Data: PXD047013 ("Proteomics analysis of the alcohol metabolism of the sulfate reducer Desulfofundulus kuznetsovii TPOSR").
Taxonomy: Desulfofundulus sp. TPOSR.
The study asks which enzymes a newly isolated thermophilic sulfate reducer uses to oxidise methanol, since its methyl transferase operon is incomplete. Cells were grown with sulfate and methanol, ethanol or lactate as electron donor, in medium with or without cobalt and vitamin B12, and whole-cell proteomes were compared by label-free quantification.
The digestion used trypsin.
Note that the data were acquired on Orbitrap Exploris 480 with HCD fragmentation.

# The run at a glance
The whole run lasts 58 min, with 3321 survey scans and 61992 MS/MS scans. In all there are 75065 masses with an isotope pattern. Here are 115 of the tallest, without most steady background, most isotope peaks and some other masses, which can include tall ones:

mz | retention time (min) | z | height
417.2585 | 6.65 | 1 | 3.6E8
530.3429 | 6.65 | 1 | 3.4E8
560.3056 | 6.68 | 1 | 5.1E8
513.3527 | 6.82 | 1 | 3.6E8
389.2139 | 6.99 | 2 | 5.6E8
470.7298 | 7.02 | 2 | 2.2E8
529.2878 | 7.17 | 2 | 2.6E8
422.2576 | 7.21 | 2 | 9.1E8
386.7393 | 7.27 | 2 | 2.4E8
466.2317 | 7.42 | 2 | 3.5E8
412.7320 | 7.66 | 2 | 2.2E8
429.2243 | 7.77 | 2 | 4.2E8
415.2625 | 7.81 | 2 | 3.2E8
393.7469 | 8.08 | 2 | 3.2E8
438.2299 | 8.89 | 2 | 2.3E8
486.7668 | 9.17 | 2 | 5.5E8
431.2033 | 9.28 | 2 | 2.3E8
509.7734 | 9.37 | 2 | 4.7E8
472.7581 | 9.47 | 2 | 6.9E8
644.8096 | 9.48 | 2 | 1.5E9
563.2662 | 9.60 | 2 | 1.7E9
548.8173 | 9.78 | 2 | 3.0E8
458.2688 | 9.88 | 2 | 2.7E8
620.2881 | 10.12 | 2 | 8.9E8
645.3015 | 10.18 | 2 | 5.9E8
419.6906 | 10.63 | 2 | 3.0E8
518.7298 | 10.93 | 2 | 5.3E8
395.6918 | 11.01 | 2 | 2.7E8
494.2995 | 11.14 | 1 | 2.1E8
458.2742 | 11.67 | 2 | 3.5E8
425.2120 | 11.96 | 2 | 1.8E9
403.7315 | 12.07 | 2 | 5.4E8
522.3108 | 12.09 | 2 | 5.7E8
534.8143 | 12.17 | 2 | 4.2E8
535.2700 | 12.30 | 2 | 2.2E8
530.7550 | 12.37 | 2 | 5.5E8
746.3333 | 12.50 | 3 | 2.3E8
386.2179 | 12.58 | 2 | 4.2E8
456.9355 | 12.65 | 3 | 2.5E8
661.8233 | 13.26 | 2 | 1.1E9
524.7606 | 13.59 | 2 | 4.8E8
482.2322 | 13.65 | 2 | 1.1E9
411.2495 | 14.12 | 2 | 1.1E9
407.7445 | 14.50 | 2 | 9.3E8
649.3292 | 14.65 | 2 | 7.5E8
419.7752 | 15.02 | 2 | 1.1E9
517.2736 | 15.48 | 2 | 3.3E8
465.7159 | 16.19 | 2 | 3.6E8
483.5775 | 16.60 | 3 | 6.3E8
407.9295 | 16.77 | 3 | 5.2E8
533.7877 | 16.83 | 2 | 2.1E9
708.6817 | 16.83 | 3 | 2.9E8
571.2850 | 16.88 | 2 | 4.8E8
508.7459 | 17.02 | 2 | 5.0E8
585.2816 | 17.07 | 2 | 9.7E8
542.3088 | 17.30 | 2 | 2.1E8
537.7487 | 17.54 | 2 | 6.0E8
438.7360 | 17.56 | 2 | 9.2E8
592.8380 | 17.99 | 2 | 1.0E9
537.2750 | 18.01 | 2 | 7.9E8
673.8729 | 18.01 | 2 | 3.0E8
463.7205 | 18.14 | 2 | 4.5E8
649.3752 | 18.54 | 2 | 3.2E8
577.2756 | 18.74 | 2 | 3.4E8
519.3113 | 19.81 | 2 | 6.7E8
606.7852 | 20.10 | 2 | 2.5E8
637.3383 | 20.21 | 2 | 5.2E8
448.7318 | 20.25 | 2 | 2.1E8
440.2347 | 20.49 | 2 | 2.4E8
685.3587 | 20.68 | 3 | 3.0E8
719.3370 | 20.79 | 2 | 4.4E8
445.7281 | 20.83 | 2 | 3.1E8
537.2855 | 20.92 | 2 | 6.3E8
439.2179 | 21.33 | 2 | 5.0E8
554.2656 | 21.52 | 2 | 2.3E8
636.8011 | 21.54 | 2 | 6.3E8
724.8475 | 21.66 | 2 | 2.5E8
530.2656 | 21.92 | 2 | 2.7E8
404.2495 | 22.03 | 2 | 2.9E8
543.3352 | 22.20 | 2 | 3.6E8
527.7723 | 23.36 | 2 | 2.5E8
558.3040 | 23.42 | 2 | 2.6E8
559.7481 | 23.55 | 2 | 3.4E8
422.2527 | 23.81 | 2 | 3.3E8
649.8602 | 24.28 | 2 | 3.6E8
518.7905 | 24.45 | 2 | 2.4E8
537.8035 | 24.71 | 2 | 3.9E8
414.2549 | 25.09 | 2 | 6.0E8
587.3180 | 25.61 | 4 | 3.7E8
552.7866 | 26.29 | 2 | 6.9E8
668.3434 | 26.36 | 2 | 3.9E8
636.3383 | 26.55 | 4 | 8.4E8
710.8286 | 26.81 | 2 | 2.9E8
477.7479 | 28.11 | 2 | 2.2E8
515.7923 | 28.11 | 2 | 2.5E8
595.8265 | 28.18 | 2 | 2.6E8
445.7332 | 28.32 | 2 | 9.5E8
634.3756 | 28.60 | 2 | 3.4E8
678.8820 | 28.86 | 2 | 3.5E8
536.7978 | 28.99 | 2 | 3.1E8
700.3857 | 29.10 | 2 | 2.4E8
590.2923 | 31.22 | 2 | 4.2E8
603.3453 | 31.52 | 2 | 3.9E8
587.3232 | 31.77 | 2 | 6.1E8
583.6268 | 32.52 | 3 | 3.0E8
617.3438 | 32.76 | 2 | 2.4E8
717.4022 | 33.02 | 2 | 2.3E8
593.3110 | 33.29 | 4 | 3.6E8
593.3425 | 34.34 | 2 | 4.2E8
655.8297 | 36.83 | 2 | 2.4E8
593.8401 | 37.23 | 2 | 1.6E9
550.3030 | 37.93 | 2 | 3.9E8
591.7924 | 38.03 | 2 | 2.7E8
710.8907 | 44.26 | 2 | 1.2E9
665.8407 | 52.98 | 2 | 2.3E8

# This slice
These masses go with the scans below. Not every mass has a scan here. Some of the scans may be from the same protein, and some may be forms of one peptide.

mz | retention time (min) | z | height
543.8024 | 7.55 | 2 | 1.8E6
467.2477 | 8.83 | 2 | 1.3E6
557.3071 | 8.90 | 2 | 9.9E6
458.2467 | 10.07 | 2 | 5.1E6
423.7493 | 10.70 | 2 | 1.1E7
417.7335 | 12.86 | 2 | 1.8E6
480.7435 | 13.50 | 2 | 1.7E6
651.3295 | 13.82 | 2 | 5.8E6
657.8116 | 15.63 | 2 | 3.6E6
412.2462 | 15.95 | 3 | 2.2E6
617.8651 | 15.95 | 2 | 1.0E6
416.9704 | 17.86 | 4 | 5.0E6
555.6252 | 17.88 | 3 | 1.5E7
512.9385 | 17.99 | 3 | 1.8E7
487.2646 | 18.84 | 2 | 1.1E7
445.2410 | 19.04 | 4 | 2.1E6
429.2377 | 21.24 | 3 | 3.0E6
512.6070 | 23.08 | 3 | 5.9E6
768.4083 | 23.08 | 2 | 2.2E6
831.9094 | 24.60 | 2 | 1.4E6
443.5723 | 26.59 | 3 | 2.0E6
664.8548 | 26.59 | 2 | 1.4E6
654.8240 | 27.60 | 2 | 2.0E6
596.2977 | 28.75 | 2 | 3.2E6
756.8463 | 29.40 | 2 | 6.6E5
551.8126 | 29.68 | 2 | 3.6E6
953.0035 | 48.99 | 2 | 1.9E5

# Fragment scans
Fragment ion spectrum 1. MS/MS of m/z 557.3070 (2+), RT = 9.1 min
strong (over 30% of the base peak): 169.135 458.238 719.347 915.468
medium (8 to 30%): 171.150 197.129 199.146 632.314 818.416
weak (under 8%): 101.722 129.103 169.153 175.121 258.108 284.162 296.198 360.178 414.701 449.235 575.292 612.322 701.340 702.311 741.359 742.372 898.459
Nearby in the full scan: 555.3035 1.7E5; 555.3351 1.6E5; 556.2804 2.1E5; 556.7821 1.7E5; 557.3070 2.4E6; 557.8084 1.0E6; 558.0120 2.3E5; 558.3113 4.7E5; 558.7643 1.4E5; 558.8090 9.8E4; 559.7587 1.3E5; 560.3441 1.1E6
Match: VVPVSGGNTQR
Est. probability: 99%
Protein: Phenylacetate-coenzyme A ligase (SAMN02745219_02953, A0A1M6KRF4, Desulfofundulus thermosubterraneus)
Peak identities: 169.135 (internal VP-CO) | 171.150 (a2) | 175.121 (y1) | 197.129 (internal VP) | 199.146 (b2) | 284.162 (internal PVS) | 296.198 (b3) | 360.178 (y7²⁺) | 449.235 (y9-H2O²⁺) | 458.238 (y9²⁺) | 575.292 (y5) | 632.314 (y6) | 701.340 (y7-H2O) | 719.347 (y7) | 818.416 (y8) | 915.468 (y9)

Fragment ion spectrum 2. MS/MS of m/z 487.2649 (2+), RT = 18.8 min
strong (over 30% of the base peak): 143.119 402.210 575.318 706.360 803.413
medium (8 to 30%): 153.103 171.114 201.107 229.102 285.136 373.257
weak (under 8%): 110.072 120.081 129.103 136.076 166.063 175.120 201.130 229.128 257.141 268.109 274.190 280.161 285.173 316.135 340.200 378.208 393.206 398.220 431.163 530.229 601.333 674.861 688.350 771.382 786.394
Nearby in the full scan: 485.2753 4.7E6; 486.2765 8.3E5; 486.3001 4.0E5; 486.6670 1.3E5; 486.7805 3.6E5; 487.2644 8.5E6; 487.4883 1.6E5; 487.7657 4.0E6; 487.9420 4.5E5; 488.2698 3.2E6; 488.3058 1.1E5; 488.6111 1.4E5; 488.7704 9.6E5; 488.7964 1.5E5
Match: AVPMSDVVR
Est. probability: 99%
Protein: Phenylacetate-coenzyme A ligase (SAMN02745219_02953, A0A1M6KRF4, Desulfofundulus thermosubterraneus)
Peak identities: 143.119 (a2) | 153.103 (b2-H2O) | 171.114 (b2) | 175.120 (y1) | 201.107 (internal PM-CO) | 229.102 (internal PM) | 274.190 (y2) | 316.135 (internal PMS) | 373.257 (y3) | 393.206 (y7-H2O²⁺) | 402.210 (y7²⁺) | 431.163 (internal PMSD) | 530.229 (internal PMSDV) | 575.318 (y5) | 688.350 (y6-H2O) | 706.360 (y6) | 786.394 (y7-NH3) | 803.413 (y7)

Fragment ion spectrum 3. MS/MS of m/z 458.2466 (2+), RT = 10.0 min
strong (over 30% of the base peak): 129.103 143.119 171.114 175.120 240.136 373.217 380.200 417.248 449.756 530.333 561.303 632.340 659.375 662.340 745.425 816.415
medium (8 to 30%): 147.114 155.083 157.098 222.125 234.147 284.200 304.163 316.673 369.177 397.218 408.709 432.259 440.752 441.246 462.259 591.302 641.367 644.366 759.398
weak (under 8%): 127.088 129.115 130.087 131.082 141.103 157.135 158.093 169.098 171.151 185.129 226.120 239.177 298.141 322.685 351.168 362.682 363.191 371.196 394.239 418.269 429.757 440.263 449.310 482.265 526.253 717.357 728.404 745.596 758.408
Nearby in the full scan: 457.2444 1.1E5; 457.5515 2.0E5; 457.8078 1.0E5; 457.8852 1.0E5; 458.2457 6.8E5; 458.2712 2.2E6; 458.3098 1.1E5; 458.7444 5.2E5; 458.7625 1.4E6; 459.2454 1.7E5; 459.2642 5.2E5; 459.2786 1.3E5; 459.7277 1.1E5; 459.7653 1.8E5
Match: VGPAEVESK
Est. probability: 99%
Protein: acetate--CoA ligase (SAMN02745219_02301, A0A1M6IEE4, Desulfofundulus thermosubterraneus)
Peak identities: 129.103 (a2) | 130.087 (y1-NH3) | 147.114 (y1) | 157.098 (b2) | 226.120 (internal GPA) | 234.147 (y2) | 298.141 (internal PAE) | 363.191 (y3) | 371.196 (y7-H2O²⁺) | 380.200 (y7²⁺) | 408.709 (y8²⁺) | 462.259 (y4) | 526.253 (internal PAEVE) | 591.302 (y5) | 662.340 (y6) | 759.398 (y7) | 816.415 (y8)

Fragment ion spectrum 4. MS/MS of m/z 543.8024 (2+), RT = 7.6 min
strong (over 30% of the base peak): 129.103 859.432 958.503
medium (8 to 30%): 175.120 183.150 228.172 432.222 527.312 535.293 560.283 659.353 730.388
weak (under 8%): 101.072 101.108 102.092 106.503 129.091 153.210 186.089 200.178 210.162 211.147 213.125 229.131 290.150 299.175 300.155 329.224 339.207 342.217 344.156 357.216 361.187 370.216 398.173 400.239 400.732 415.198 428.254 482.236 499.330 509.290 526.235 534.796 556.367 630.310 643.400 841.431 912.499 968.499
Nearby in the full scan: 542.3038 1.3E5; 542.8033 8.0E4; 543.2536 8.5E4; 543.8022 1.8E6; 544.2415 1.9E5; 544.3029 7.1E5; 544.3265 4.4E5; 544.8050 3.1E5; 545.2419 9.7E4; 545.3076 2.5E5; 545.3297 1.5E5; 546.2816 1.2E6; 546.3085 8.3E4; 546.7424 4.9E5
Match: KVEAVQAADR
Est. probability: 99%
Protein: TldD protein (SAMN02745219_01738, A0A1M6GHM3, Desulfofundulus thermosubterraneus)
Peak identities: 101.072 (imm Q) | 101.108 (a1) | 175.120 (y1) | 200.178 (a2) | 210.162 (b2-H2O) | 211.147 (b2-NH3) | 228.172 (b2) | 290.150 (y2) | 299.175 (internal AVQ) | 300.155 (internal VEA) | 329.224 (a3) | 339.207 (b3-H2O) | 344.156 (y3-NH3) | 357.216 (b3) | 361.187 (y3) | 415.198 (y4-NH3) | 428.254 (b4) | 432.222 (y4) | 534.796 (parent-H2O²⁺) | 535.293 (parent-NH3²⁺) | 560.283 (y5) | 659.353 (y6) | 730.388 (y7) | 841.431 (y8-H2O) | 859.432 (y8) | 958.503 (y9)

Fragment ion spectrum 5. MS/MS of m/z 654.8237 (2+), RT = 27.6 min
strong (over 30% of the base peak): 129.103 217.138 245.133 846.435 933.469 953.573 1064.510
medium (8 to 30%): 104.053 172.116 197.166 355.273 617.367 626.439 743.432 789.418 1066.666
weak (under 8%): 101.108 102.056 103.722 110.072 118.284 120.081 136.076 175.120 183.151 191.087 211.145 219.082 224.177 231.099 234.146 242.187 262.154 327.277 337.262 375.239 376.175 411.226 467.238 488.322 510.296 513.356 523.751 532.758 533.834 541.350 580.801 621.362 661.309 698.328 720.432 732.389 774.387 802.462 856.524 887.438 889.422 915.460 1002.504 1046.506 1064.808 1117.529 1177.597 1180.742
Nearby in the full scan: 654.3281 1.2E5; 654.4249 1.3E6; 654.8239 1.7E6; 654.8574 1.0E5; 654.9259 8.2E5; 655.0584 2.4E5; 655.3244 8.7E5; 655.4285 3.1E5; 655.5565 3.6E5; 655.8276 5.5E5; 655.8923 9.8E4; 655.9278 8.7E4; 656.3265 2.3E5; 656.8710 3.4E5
Match: MIMSGGDELLSR
Est. probability: 99%
Protein: acetate--CoA ligase (SAMN02745219_02301, A0A1M6IEE4, Desulfofundulus thermosubterraneus)
Peak identities: 102.056 (imm E) | 104.053 (imm M) | 175.120 (y1) | 191.087 (internal MS-CO) | 217.138 (a2) | 219.082 (internal MS) | 245.133 (b2) | 262.154 (y2) | 375.239 (y3) | 376.175 (b3) | 467.238 (y9²⁺) | 488.322 (y4) | 523.751 (y10-H2O²⁺) | 532.758 (y10²⁺) | 617.367 (y5) | 732.389 (y6) | 789.418 (y7) | 846.435 (y8) | 915.460 (y9-H2O) | 933.469 (y9) | 1046.506 (y10-H2O) | 1064.510 (y10) | 1177.597 (y11)

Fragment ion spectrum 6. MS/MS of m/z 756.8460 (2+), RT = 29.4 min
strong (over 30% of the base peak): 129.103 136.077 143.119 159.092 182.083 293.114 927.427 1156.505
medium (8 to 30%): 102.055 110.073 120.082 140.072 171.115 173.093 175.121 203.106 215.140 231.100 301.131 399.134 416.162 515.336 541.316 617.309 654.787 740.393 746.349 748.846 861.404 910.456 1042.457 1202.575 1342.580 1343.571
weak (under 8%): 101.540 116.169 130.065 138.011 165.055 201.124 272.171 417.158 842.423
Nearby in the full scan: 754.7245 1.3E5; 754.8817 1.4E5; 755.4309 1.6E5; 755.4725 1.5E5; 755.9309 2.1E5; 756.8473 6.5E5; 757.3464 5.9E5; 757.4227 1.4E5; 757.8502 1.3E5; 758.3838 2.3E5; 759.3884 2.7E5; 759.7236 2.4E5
Match: AVWNDPARYEEY
Est. probability: 99%
Protein: acetate--CoA ligase (SAMN02745219_02301, A0A1M6IEE4, Desulfofundulus thermosubterraneus)
Peak identities: 102.055 (imm E) | 136.077 (imm Y) | 143.119 (a2) | 159.092 (imm W) | 171.115 (b2) | 182.083 (y1) | 293.114 (y2-H2O) | 301.131 (internal WN) | 416.162 (internal WND) | 617.309 (internal PARYE) | 746.349 (internal PARYEE) | 910.456 (b8) | 927.427 (y7) | 1042.457 (y8) | 1156.505 (y9) | 1202.575 (b10) | 1342.580 (y10)

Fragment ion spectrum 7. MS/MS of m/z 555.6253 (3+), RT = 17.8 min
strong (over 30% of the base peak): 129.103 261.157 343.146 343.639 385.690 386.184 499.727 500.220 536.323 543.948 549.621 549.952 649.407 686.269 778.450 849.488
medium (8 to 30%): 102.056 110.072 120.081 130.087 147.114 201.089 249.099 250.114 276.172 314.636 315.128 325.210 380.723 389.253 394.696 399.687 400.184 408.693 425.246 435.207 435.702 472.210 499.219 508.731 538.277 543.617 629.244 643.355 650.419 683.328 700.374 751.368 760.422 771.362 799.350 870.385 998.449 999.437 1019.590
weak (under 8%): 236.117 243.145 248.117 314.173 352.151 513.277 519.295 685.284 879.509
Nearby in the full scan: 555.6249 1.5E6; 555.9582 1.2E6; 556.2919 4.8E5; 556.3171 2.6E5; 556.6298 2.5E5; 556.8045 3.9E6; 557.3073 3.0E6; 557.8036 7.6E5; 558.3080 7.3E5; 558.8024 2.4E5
Match: QHNHEGLAELFKNK
Est. probability: 99%
Protein: Diguanylate cyclase (GFC01_16700, A0A6N7IUS0, Desulfofundulus thermobenzoicus)
Peak identities: 102.056 (imm E) | 110.072 (imm H) | 120.081 (imm F) | 129.103 (y1-H2O) | 130.087 (y1-NH3) | 147.114 (y1) | 201.089 (internal AE) | 243.145 (y2-H2O) | 248.117 (b2-H2O) | 249.099 (b2-NH3) | 250.114 (b4-H2O²⁺) | 261.157 (y2) | 276.172 (internal FK) | 314.173 (internal LAE) | 314.636 (b5-H2O²⁺) | 315.128 (b5-NH3²⁺) | 325.210 (y5²⁺) | 343.146 (b6-H2O²⁺) | 343.639 (b6-NH3²⁺) | 352.151 (b6²⁺) | 380.723 (y6-H2O²⁺) | 389.253 (y3) | 399.687 (b7-H2O²⁺) | 400.184 (b7-NH3²⁺) | 408.693 (b7²⁺) | 425.246 (y7²⁺) | 435.207 (b8-H2O²⁺) | 435.702 (b8-NH3²⁺) | 499.219 (b4-H2O) | 499.727 (b9-H2O²⁺) | 500.220 (b9-NH3²⁺) | 508.731 (b9²⁺) | 519.295 (y4-NH3) | 536.323 (y4) | 549.621 (parent-H2O³⁺) | 549.952 (parent-NH3³⁺) | 629.244 (b5-NH3) | 643.355 (y11²⁺) | 649.407 (y5) | 685.284 (b6-H2O) | 686.269 (b6-NH3) | 700.374 (y12²⁺) | 751.368 (b13-NH3²⁺) | 778.450 (y6) | 799.350 (b7-NH3) | 849.488 (y7) | 870.385 (b8-NH3) | 998.449 (b9-H2O) | 999.437 (b9-NH3) | 1019.590 (y9)

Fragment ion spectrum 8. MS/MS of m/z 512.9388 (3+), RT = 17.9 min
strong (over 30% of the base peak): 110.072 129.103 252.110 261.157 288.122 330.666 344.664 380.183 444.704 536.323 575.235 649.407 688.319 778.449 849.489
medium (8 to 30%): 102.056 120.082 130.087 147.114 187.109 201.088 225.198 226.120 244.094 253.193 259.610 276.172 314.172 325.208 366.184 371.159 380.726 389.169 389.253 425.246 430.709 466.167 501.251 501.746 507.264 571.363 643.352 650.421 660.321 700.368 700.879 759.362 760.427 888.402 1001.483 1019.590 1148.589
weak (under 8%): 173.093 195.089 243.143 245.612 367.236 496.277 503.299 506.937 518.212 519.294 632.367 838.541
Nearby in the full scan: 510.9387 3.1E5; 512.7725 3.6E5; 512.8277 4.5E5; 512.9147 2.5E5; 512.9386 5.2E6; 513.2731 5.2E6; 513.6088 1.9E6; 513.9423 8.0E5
Relative to scan 7, this peptide measures about 128.06 Da lighter. Recurring here: scan 7's y5, y5²⁺, y6, y7, y7²⁺, y9, y11²⁺ and y12²⁺. Shifted by that mass, divided by the ion's charge: that scan's b6²⁺ to 288.122 (b5²⁺ here), b7²⁺ to 344.664 (b6²⁺ here), b9²⁺ to 444.704 (b8²⁺ here).
Match: HNHEGLAELFKNK
Est. probability: 99%
Protein: Diguanylate cyclase (GFC01_16700, A0A6N7IUS0, Desulfofundulus thermobenzoicus)
Peak identities: 102.056 (imm E) | 110.072 (imm H) | 120.082 (imm F) | 129.103 (y1-H2O) | 130.087 (y1-NH3) | 147.114 (y1) | 173.093 (internal AE-CO) | 195.089 (b3²⁺) | 201.088 (internal AE) | 252.110 (b2) | 259.610 (b4²⁺) | 261.157 (y2) | 276.172 (internal FK) | 288.122 (b5²⁺) | 314.172 (internal LAE) | 325.208 (y5²⁺) | 344.664 (b6²⁺) | 371.159 (b3-H2O) | 380.183 (b7²⁺) | 380.726 (y6-H2O²⁺) | 389.169 (b3) | 389.253 (y3) | 425.246 (y7²⁺) | 444.704 (b8²⁺) | 501.251 (b9²⁺) | 503.299 (internal LFKN) | 506.937 (parent-H2O³⁺) | 507.264 (parent-NH3³⁺) | 518.212 (b4) | 519.294 (y4-NH3) | 536.323 (y4) | 575.235 (b5) | 643.352 (y11²⁺) | 649.407 (y5) | 660.321 (a6) | 688.319 (b6) | 700.368 (y12²⁺) | 759.362 (b7) | 778.449 (y6) | 849.489 (y7) | 888.402 (b8) | 1001.483 (b9) | 1019.590 (y9)

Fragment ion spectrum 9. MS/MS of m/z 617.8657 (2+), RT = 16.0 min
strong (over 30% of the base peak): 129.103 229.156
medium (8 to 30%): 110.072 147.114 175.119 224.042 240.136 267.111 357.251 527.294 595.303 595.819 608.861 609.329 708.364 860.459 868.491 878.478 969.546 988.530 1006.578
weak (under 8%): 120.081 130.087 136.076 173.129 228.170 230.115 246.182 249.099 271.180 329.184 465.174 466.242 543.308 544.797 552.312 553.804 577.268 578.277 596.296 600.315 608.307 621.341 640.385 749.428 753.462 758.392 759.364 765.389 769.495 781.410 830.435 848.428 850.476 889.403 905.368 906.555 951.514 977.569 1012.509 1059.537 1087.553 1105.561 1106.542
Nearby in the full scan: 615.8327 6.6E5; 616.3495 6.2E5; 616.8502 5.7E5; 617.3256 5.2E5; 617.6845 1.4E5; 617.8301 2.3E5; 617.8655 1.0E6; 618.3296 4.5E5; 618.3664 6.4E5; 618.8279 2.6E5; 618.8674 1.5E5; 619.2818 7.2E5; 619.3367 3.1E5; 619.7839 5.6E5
Match: EKAHELGIKPL
Est. probability: 99%
Protein: acetyl-CoA C-acetyltransferase (SAMN02745219_03432, A0A1M6MGJ4, Desulfofundulus thermosubterraneus)
Peak identities: 110.072 (imm H) | 229.156 (y2) | 240.136 (b2-H2O) | 329.184 (b3) | 357.251 (y3) | 466.242 (b4) | 543.308 (b10-H2O²⁺) | 552.312 (b10²⁺) | 577.268 (b5-H2O) | 608.861 (parent-H2O²⁺) | 708.364 (b6) | 765.389 (b7) | 769.495 (y7) | 860.459 (b8-H2O) | 878.478 (b8) | 906.555 (y8) | 977.569 (y9) | 1006.578 (b9)

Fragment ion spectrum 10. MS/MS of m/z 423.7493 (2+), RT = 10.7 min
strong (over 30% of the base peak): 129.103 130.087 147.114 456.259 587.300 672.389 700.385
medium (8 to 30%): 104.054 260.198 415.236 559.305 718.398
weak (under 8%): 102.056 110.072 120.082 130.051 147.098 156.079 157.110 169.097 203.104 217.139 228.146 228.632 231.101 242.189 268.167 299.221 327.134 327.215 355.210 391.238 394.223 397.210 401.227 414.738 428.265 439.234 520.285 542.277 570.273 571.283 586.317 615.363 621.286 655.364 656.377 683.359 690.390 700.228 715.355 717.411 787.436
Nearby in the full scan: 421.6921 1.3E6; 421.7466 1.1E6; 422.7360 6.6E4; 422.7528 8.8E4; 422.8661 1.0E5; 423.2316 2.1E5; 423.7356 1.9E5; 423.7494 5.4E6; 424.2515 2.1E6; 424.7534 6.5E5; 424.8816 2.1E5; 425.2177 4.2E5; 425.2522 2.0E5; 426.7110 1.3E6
Match: RAVEMLK
Est. probability: 99%
Protein: TldD protein (SAMN02745219_01738, A0A1M6GHM3, Desulfofundulus thermosubterraneus)
Peak identities: 102.056 (imm E) | 104.054 (imm M) | 129.103 (y1-H2O) | 130.087 (y1-NH3) | 147.114 (y1) | 228.146 (b2) | 228.632 (b4²⁺) | 242.189 (y2-H2O) | 260.198 (y2) | 299.221 (a3) | 327.215 (b3) | 391.238 (y3) | 415.236 (parent-NH3²⁺) | 428.265 (a4) | 439.234 (b4-NH3) | 456.259 (b4) | 520.285 (y4) | 559.305 (a5) | 570.273 (b5-NH3) | 587.300 (b5) | 672.389 (a6) | 683.359 (b6-NH3) | 690.390 (y6) | 700.385 (b6)

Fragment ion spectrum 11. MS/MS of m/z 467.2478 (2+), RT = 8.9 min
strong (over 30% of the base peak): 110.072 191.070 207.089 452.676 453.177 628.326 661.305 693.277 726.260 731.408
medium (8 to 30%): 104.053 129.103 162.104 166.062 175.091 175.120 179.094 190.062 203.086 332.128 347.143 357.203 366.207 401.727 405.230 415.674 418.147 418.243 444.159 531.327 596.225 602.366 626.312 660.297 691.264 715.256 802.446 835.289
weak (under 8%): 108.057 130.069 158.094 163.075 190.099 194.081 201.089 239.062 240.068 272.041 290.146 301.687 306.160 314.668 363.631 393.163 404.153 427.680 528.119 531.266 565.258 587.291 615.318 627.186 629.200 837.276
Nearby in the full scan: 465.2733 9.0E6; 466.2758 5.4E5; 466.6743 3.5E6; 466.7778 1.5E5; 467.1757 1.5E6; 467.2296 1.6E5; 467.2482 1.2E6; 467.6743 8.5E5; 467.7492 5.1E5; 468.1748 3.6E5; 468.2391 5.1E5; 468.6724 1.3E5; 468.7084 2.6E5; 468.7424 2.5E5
Match: MAEALKDR
Est. probability: 99%
Protein: acetate--CoA ligase (SAMN02745219_02301, A0A1M6IEE4, Desulfofundulus thermosubterraneus)
Peak identities: 104.053 (imm M) | 158.094 (y1-NH3) | 175.091 (a2) | 175.120 (y1) | 203.086 (b2) | 290.146 (y2) | 301.687 (y5²⁺) | 332.128 (b3) | 357.203 (y6-H2O²⁺) | 366.207 (y6²⁺) | 401.727 (y7²⁺) | 418.243 (y3) | 531.327 (y4) | 602.366 (y5) | 731.408 (y6) | 802.446 (y7)

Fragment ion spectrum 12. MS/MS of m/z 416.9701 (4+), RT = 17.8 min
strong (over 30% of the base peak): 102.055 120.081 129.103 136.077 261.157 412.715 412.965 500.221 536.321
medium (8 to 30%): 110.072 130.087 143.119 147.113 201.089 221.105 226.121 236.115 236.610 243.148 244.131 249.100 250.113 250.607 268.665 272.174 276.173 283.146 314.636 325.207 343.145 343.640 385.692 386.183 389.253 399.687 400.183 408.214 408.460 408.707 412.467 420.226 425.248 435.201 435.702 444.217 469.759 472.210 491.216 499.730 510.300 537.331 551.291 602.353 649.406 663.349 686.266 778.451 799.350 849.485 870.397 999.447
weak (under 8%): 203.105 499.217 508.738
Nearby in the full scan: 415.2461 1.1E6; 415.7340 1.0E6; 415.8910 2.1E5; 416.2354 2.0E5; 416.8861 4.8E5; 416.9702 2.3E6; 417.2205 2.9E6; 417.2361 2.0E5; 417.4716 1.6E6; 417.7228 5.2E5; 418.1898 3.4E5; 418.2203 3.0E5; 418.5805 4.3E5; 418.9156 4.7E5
Same neutral mass as scan 7, at another charge and at about the same time. Shared peaks include that scan's y2, y3, y4, y5, y5²⁺, y6, y7 and y7²⁺.
Match: QHNHEGLAELFKNK
Est. probability: 99%
Protein: Diguanylate cyclase (GFC01_16700, A0A6N7IUS0, Desulfofundulus thermobenzoicus)
Peak identities: 102.055 (imm E) | 110.072 (imm H) | 120.081 (imm F) | 129.103 (y1-H2O) | 130.087 (y1-NH3) | 147.113 (y1) | 201.089 (internal AE) | 243.148 (y2-H2O) | 244.131 (y2-NH3) | 249.100 (b2-NH3) | 250.113 (b4-H2O²⁺) | 250.607 (b4-NH3²⁺) | 261.157 (y2) | 268.665 (y4²⁺) | 276.173 (internal FK) | 314.636 (b5-H2O²⁺) | 325.207 (y5²⁺) | 343.145 (b6-H2O²⁺) | 343.640 (b6-NH3²⁺) | 389.253 (y3) | 399.687 (b7-H2O²⁺) | 400.183 (b7-NH3²⁺) | 412.467 (parent-H2O⁴⁺) | 412.715 (parent-NH3⁴⁺) | 412.965 (parent-NH3⁴⁺ isotope) | 425.248 (y7²⁺) | 435.702 (b8-NH3²⁺) | 499.217 (b4-H2O) | 499.730 (b9-H2O²⁺) | 500.221 (b9-NH3²⁺) | 508.738 (b9²⁺) | 510.300 (y9²⁺) | 536.321 (y4) | 649.406 (y5) | 686.266 (b6-NH3) | 778.451 (y6) | 799.350 (b7-NH3) | 849.485 (y7) | 870.397 (b8-NH3)

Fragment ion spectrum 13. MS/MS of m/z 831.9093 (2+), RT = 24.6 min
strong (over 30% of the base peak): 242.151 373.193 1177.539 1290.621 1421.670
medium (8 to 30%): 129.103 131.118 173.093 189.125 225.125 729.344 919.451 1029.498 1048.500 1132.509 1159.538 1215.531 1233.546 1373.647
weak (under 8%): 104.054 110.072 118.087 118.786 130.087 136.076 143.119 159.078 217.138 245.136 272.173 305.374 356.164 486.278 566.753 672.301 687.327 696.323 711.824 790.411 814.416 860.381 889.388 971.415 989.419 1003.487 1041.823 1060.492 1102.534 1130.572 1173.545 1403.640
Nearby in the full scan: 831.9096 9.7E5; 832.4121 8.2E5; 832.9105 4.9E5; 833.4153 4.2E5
Match: LQMLEEERTNETAV
Est. probability: 99%
Protein: SEC-C motif-containing protein (SAMN02745219_03519, A0A1M6MT38, Desulfofundulus thermosubterraneus)
Peak identities: 104.054 (imm M) | 118.087 (y1) | 173.093 (internal TA) | 189.125 (y2) | 217.138 (internal ML-CO) | 225.125 (b2-NH3) | 242.151 (b2) | 245.136 (internal ML) | 356.164 (b3-NH3) | 373.193 (b3) | 486.278 (b4) | 687.327 (b11²⁺) | 729.344 (b12-NH3²⁺) | 790.411 (y7) | 919.451 (y8) | 1048.500 (y9) | 1159.538 (y10-H2O) | 1177.539 (y10) | 1290.621 (y11) | 1373.647 (b11) | 1421.670 (y12)

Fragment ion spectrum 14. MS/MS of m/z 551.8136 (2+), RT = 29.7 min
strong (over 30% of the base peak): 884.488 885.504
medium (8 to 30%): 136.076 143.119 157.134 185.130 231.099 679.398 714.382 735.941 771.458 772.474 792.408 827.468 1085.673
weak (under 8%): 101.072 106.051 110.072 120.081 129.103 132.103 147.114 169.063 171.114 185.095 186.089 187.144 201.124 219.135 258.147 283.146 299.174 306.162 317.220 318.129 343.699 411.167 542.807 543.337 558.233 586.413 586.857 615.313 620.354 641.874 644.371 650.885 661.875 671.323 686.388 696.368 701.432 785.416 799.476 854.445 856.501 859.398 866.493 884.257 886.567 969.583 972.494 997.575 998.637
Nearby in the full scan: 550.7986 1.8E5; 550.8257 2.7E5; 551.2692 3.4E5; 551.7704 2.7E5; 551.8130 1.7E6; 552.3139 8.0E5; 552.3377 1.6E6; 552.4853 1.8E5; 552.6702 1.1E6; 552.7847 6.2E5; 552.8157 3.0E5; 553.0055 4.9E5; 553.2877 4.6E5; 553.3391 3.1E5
Match: ERIESVLGIS
Est. probability: 99%
Protein: Phenylacetate-coenzyme A ligase (SAMN02745219_02953, A0A1M6KRF4, Desulfofundulus thermosubterraneus)
Peak identities: 106.051 (y1) | 201.124 (y2-H2O) | 219.135 (y2) | 258.147 (y3-H2O) | 542.807 (parent-H2O²⁺) | 615.313 (b5) | 686.388 (a6) | 696.368 (b6-H2O) | 714.382 (b6) | 799.476 (a7) | 827.468 (b7) | 884.488 (b8) | 969.583 (a9) | 997.575 (b9)

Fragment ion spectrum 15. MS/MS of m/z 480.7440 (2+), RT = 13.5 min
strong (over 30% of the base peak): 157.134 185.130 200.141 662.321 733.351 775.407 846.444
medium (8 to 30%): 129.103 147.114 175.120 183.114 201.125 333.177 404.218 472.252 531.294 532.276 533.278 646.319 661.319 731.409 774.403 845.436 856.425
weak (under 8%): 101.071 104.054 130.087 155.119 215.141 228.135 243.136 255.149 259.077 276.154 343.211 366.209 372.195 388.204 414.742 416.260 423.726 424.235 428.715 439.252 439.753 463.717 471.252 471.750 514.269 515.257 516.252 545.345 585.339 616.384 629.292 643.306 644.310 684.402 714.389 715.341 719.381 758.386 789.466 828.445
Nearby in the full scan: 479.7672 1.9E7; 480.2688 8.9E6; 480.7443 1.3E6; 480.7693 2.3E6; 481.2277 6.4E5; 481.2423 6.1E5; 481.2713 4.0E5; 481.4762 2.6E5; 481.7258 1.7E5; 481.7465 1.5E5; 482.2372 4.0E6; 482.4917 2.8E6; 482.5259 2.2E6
Match: NLSDDQIR
Est. probability: 98%
Protein: Membrane dipeptidase (GFC01_11445, A0A6N7IS36, Desulfofundulus thermobenzoicus)
Peak identities: 101.071 (imm Q) | 175.120 (y1) | 200.141 (a2) | 228.135 (b2) | 416.260 (y3) | 423.726 (y7²⁺) | 514.269 (y4-NH3) | 531.294 (y4) | 629.292 (y5-NH3) | 646.319 (y5) | 715.341 (y6-H2O) | 733.351 (y6) | 846.444 (y7)

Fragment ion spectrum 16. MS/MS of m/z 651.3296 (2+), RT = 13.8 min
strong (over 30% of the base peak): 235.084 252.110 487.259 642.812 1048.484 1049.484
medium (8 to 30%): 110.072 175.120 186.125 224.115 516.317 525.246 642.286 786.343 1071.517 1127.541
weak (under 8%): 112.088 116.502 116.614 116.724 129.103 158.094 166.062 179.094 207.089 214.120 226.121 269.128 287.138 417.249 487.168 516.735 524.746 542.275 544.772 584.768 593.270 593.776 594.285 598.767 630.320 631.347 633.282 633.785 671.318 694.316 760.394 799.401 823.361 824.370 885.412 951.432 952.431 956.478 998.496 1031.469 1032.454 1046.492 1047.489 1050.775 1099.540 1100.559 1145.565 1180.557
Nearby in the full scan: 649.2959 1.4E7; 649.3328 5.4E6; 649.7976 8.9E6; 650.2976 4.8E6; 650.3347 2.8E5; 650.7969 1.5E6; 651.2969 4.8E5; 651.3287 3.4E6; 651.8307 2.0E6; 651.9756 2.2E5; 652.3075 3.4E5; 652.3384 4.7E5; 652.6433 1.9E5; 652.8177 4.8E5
Match: NVDGREDVLER
Est. probability: 99%
Protein: SEC-C motif-containing protein (SAMN02745219_03519, A0A1M6MT38, Desulfofundulus thermosubterraneus)
Peak identities: 112.088 (imm R-NH3) | 158.094 (y1-NH3) | 175.120 (y1) | 186.125 (a2) | 214.120 (b2) | 287.138 (y2-NH3) | 417.249 (y3) | 487.259 (y8²⁺) | 516.317 (y4) | 525.246 (b5-NH3) | 542.275 (b5) | 544.772 (y9²⁺) | 631.347 (y5) | 642.812 (parent-NH3²⁺) | 671.318 (b6) | 760.394 (y6) | 786.343 (b7) | 885.412 (b8) | 956.478 (y8-NH3) | 998.496 (b9) | 1071.517 (y9-NH3) | 1099.540 (a10) | 1127.541 (b10)

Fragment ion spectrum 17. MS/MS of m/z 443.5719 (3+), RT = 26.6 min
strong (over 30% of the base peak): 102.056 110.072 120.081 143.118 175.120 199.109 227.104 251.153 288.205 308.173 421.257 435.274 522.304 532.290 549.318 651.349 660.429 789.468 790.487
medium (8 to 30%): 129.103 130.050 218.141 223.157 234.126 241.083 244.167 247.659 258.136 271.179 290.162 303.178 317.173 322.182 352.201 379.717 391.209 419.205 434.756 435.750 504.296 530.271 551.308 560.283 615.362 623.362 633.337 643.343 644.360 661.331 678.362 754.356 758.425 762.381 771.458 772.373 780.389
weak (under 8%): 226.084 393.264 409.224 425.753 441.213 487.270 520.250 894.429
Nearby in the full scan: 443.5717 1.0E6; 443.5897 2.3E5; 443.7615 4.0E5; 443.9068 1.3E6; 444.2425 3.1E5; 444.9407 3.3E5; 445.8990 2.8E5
Match: GIHITEENFLR
Est. probability: 99%
Protein: SEC-C motif-containing protein (SAMN02745219_03519, A0A1M6MT38, Desulfofundulus thermosubterraneus)
Peak identities: 102.056 (imm E) | 110.072 (imm H) | 120.081 (imm F) | 143.118 (a2) | 175.120 (y1) | 218.141 (y3²⁺) | 223.157 (internal IH-CO) | 251.153 (internal IH) | 271.179 (y2-NH3) | 288.205 (y2) | 290.162 (b3-H2O) | 308.173 (b3) | 317.173 (b6-H2O²⁺) | 352.201 (internal HIT) | 393.264 (a4) | 421.257 (b4) | 435.274 (y3) | 504.296 (b5-H2O) | 522.304 (b5) | 532.290 (y4-NH3) | 549.318 (y4) | 633.337 (b6-H2O) | 651.349 (b6) | 661.331 (y5-NH3) | 678.362 (y5) | 762.381 (b7-H2O) | 780.389 (b7) | 894.429 (b8)

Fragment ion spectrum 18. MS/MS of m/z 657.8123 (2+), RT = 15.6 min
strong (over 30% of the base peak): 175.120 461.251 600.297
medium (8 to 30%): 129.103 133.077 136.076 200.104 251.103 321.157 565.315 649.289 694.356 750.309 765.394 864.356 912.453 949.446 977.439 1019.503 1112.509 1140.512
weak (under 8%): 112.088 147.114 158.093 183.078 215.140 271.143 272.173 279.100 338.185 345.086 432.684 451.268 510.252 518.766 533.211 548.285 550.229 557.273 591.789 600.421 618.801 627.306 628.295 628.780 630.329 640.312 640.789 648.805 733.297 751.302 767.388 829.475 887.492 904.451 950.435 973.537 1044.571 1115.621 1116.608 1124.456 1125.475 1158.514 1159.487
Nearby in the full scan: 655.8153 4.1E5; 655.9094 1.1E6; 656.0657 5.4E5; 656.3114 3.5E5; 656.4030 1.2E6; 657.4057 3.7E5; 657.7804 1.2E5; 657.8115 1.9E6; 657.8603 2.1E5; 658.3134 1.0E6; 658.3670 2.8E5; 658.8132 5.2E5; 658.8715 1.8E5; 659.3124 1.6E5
Match: DYDRAENIYR
Est. probability: 99%
Protein: SEC-C motif-containing protein (SAMN02745219_03519, A0A1M6MT38, Desulfofundulus thermosubterraneus)
Peak identities: 112.088 (imm R-NH3) | 136.076 (imm Y) | 158.093 (y1-NH3) | 175.120 (y1) | 251.103 (a2) | 279.100 (b2) | 321.157 (y2-NH3) | 338.185 (y2) | 432.684 (b7²⁺) | 451.268 (y3) | 461.251 (y7²⁺) | 510.252 (y8-NH3²⁺) | 518.766 (y8²⁺) | 548.285 (y4-NH3) | 550.229 (b4) | 565.315 (y4) | 591.789 (y9-NH3²⁺) | 600.297 (y9²⁺) | 648.805 (parent-H2O²⁺) | 694.356 (y5) | 750.309 (b6) | 765.394 (y6) | 864.356 (b7) | 949.446 (a8) | 977.439 (b8) | 1019.503 (y8-NH3) | 1112.509 (a9) | 1140.512 (b9)

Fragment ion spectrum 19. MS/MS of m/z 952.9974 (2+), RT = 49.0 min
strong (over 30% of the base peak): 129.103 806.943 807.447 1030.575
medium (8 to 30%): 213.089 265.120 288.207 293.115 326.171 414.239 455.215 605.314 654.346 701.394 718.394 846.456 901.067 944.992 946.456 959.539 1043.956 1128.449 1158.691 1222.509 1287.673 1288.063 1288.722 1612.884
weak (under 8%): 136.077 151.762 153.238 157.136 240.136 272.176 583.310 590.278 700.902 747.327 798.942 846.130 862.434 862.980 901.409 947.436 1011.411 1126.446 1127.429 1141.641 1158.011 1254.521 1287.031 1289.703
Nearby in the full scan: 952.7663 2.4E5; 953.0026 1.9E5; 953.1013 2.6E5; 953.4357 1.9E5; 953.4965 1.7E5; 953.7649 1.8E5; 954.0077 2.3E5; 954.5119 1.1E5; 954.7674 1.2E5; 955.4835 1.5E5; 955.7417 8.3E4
Match: no confident match

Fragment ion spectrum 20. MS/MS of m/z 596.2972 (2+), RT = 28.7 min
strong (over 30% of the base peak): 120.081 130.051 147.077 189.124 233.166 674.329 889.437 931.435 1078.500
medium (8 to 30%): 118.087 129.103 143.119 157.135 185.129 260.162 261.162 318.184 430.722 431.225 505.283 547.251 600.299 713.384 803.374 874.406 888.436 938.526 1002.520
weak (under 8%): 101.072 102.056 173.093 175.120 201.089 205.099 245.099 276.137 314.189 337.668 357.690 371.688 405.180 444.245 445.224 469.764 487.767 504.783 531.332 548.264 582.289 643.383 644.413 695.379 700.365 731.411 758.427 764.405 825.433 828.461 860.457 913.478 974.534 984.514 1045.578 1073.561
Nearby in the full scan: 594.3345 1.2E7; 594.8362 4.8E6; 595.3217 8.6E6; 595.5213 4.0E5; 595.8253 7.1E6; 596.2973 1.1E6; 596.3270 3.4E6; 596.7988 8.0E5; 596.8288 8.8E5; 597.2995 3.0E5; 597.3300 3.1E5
Match: IFGAEPWSER
Est. probability: 99%
Protein: Phenylacetate-coenzyme A ligase (SAMN02745219_02953, A0A1M6KRF4, Desulfofundulus thermosubterraneus)
Peak identities: 102.056 (imm E) | 120.081 (imm F) | 175.120 (y1) | 233.166 (a2) | 261.162 (b2) | 276.137 (internal FGA) | 318.184 (b3) | 337.668 (y5²⁺) | 405.180 (internal FGAE) | 674.329 (y5) | 803.374 (y6) | 874.406 (y7) | 888.436 (b8) | 931.435 (y8) | 1078.500 (y9)

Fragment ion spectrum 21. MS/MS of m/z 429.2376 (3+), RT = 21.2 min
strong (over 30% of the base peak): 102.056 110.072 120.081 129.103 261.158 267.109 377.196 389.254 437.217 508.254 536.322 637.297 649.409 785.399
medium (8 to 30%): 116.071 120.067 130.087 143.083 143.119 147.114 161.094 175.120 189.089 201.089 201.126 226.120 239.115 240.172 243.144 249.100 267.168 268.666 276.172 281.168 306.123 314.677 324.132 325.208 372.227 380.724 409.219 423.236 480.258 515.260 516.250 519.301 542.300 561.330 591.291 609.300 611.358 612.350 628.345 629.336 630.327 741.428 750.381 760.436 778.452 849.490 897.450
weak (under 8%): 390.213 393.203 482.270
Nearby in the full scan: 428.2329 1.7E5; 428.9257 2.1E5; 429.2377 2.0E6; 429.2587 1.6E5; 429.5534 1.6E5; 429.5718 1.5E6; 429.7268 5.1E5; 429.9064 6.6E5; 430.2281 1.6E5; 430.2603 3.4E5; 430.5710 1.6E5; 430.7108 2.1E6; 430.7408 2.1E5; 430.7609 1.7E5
Compared with scan 8, this peptide measures about 251.10 Da lighter. Recurring here: that scan's y1, y2, y3, y4, y5, y5²⁺, y6 and y7. Shifted by that mass: that scan's b4 to 267.109 (b2 here), b5 to 324.132 (b3 here), b6 to 437.217 (b4 here), b7 to 508.254 (b5 here), b8 to 637.297 (b6 here).
Match: HEGLAELFKNK
Est. probability: 99%
Protein: Diguanylate cyclase (GFC01_16700, A0A6N7IUS0, Desulfofundulus thermobenzoicus)
Peak identities: 102.056 (imm E) | 110.072 (imm H) | 120.081 (imm F) | 129.103 (y1-H2O) | 130.087 (y1-NH3) | 147.114 (y1) | 201.089 (internal AE) | 239.115 (a2) | 249.100 (b2-H2O) | 261.158 (y2) | 267.109 (b2) | 268.666 (y4²⁺) | 276.172 (internal FK) | 306.123 (b3-H2O) | 324.132 (b3) | 325.208 (y5²⁺) | 372.227 (y3-NH3) | 380.724 (y6-H2O²⁺) | 389.254 (y3) | 409.219 (a4) | 423.236 (parent-H2O³⁺) | 437.217 (b4) | 480.258 (a5) | 508.254 (b5) | 519.301 (y4-NH3) | 536.322 (y4) | 609.300 (a6) | 637.297 (b6) | 649.409 (y5) | 750.381 (b7) | 760.436 (y6-H2O) | 778.452 (y6) | 849.490 (y7) | 897.450 (b8)

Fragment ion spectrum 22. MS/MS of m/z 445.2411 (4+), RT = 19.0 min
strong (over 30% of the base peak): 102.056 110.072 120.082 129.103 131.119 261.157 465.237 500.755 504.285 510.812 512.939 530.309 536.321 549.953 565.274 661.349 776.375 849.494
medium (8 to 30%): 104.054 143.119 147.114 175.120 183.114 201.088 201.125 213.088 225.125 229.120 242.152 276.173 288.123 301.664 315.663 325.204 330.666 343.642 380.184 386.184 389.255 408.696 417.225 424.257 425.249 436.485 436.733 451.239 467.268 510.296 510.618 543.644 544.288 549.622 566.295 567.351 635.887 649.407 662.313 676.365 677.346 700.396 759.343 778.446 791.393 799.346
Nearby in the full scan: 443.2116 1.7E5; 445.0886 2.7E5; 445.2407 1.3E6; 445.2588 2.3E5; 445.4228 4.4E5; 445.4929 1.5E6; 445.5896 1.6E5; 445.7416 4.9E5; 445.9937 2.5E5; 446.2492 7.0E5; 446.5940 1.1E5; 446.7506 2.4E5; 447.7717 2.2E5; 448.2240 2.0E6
Against scan 7, this peptide measures about 113.08 Da heavier. The peaks in common include scan 7's y2, y3, y4, y5, y5²⁺, y6, y7 and y7²⁺. Shifted by that mass, divided by the ion's charge: that scan's b6²⁺ to 408.696 (b7²⁺ here), b7²⁺ to 465.237 (b8²⁺ here), b9²⁺ to 565.274 (b10²⁺ here).
Match: LQHNHEGLAELFKNK
Est. probability: 99%
Protein: Diguanylate cyclase (GFC01_16700, A0A6N7IUS0, Desulfofundulus thermobenzoicus)
Peak identities: 102.056 (imm E) | 110.072 (imm H) | 120.082 (imm F) | 129.103 (y1-H2O) | 147.114 (y1) | 225.125 (b2-NH3) | 242.152 (b2) | 261.157 (y2) | 315.663 (b5²⁺) | 325.204 (y5²⁺) | 380.184 (b6²⁺) | 389.255 (y3) | 408.696 (b7²⁺) | 425.249 (y7²⁺) | 465.237 (b8²⁺) | 500.755 (b9²⁺) | 510.296 (y9²⁺) | 512.939 (y13³⁺) | 536.321 (y4) | 565.274 (b10²⁺) | 649.407 (y5) | 759.343 (b6) | 778.446 (y6) | 799.346 (b7-NH3) | 849.494 (y7)

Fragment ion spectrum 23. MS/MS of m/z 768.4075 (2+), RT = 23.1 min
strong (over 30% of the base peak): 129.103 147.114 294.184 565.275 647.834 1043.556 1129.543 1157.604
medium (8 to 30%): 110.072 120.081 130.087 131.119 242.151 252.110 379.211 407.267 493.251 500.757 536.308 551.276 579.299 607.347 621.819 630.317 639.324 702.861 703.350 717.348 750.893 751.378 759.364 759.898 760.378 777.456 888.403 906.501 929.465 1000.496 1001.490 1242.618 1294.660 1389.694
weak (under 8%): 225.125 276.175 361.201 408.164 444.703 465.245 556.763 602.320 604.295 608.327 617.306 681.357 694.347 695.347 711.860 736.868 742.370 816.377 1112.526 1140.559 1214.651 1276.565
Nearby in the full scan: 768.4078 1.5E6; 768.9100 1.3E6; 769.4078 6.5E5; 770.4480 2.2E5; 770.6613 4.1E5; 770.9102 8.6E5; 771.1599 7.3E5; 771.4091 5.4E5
Compared with scan 22, this peptide measures about 242.13 Da lighter. The peaks in common include that scan's b2, b9²⁺, b10²⁺ and y1. Shifted by that mass: that scan's y4 to 294.184 (y2 here), y5 to 407.267 (y3 here), y6 to 536.308 (y4 here), y7 to 607.347 (y5 here).
Match: LQHNHEGLAELFK
Est. probability: 99%
Protein: Diguanylate cyclase (GFC01_16700, A0A6N7IUS0, Desulfofundulus thermobenzoicus)
Peak identities: 110.072 (imm H) | 120.081 (imm F) | 129.103 (y1-H2O) | 130.087 (y1-NH3) | 147.114 (y1) | 225.125 (b2-NH3) | 242.151 (b2) | 252.110 (internal HN) | 276.175 (y2-H2O) | 294.184 (y2) | 361.201 (b3-H2O) | 379.211 (b3) | 407.267 (y3) | 493.251 (b4) | 500.757 (b9²⁺) | 536.308 (y4) | 556.763 (b10-NH3²⁺) | 565.275 (b10²⁺) | 579.299 (y10²⁺) | 602.320 (a5) | 607.347 (y5) | 621.819 (b11²⁺) | 630.317 (b5) | 639.324 (y11-NH3²⁺) | 647.834 (y11²⁺) | 695.347 (b12²⁺) | 702.861 (y12-H2O²⁺) | 703.350 (y12-NH3²⁺) | 711.860 (y12²⁺) | 759.364 (b6) | 759.898 (parent-NH3²⁺) | 777.456 (y7) | 816.377 (b7) | 906.501 (y8) | 929.465 (b8) | 1000.496 (b9) | 1043.556 (y9) | 1112.526 (b10-NH3) | 1129.543 (b10) | 1140.559 (y10-NH3) | 1157.604 (y10) | 1242.618 (b11) | 1294.660 (y11) | 1389.694 (b12)

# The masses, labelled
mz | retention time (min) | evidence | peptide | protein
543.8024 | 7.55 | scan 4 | KVEAVQAADR | TldD protein (A0A1M6GHM3)
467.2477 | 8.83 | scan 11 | MAEALKDR | acetate--CoA ligase (A0A1M6IEE4)
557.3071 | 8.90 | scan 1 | VVPVSGGNTQR | Phenylacetate-coenzyme A ligase (A0A1M6KRF4)
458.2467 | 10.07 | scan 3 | VGPAEVESK | acetate--CoA ligase (A0A1M6IEE4)
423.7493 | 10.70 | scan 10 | RAVEMLK | TldD protein (A0A1M6GHM3)
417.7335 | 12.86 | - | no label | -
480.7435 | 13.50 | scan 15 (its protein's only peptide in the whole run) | NLSDDQIR | Membrane dipeptidase (A0A6N7IS36) (rests on one peptide)
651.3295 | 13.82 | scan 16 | NVDGREDVLER | SEC-C motif-containing protein (A0A1M6MT38)
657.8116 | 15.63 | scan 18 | DYDRAENIYR | SEC-C motif-containing protein (A0A1M6MT38)
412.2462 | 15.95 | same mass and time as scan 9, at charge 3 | EKAHELGIKPL | acetyl-CoA C-acetyltransferase (A0A1M6MGJ4)
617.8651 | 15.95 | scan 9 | EKAHELGIKPL | acetyl-CoA C-acetyltransferase (A0A1M6MGJ4)
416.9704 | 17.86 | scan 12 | QHNHEGLAELFKNK | Diguanylate cyclase (A0A6N7IUS0)
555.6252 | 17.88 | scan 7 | QHNHEGLAELFKNK | Diguanylate cyclase (A0A6N7IUS0)
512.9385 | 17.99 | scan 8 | HNHEGLAELFKNK | Diguanylate cyclase (A0A6N7IUS0)
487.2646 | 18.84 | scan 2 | AVPMSDVVR | Phenylacetate-coenzyme A ligase (A0A1M6KRF4)
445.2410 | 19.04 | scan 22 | LQHNHEGLAELFKNK | Diguanylate cyclase (A0A6N7IUS0)
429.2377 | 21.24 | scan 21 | HEGLAELFKNK | Diguanylate cyclase (A0A6N7IUS0)
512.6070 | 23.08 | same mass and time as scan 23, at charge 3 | LQHNHEGLAELFK | Diguanylate cyclase (A0A6N7IUS0)
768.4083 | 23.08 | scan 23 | LQHNHEGLAELFK | Diguanylate cyclase (A0A6N7IUS0)
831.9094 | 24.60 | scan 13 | LQMLEEERTNETAV | SEC-C motif-containing protein (A0A1M6MT38)
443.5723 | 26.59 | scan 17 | GIHITEENFLR | SEC-C motif-containing protein (A0A1M6MT38)
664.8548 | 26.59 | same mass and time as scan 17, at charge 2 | GIHITEENFLR | SEC-C motif-containing protein (A0A1M6MT38)
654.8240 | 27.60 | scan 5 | MIMSGGDELLSR | acetate--CoA ligase (A0A1M6IEE4)
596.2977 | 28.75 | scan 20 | IFGAEPWSER | Phenylacetate-coenzyme A ligase (A0A1M6KRF4)
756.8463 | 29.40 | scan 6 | AVWNDPARYEEY | acetate--CoA ligase (A0A1M6IEE4)
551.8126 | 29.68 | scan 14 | ERIESVLGIS | Phenylacetate-coenzyme A ligase (A0A1M6KRF4)
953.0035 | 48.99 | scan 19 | no label | -

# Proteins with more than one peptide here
- Scans 1, 2, 14 and 20: 4 peptides of Phenylacetate-coenzyme A ligase (SAMN02745219_02953, A0A1M6KRF4, Desulfofundulus thermosubterraneus). These scans cover residues 78-86, 155-165, 208-217 and 396-405 of its 432 residues.
- Scans 3, 5, 6 and 11: 4 peptides of acetate--CoA ligase (SAMN02745219_02301, A0A1M6IEE4, Desulfofundulus thermosubterraneus). These scans cover residues 131-138, 304-315, 413-424 and 462-470 of its 560 residues.
- Scans 4 and 10: 2 peptides of TldD protein (SAMN02745219_01738, A0A1M6GHM3, Desulfofundulus thermosubterraneus). These scans cover residues 120-129 and 215-221 of its 472 residues.
- Scans 7, 8, 12, 21, 22 and 23: 5 peptides of Diguanylate cyclase (GFC01_16700, A0A6N7IUS0, Desulfofundulus thermobenzoicus). These scans cover residues 43-57 of its 119 residues.
- Scans 13, 16, 17 and 18: 4 peptides of SEC-C motif-containing protein (SAMN02745219_03519, A0A1M6MT38, Desulfofundulus thermosubterraneus). These scans cover residues 52-62, 268-277 and 283-307 of its 307 residues.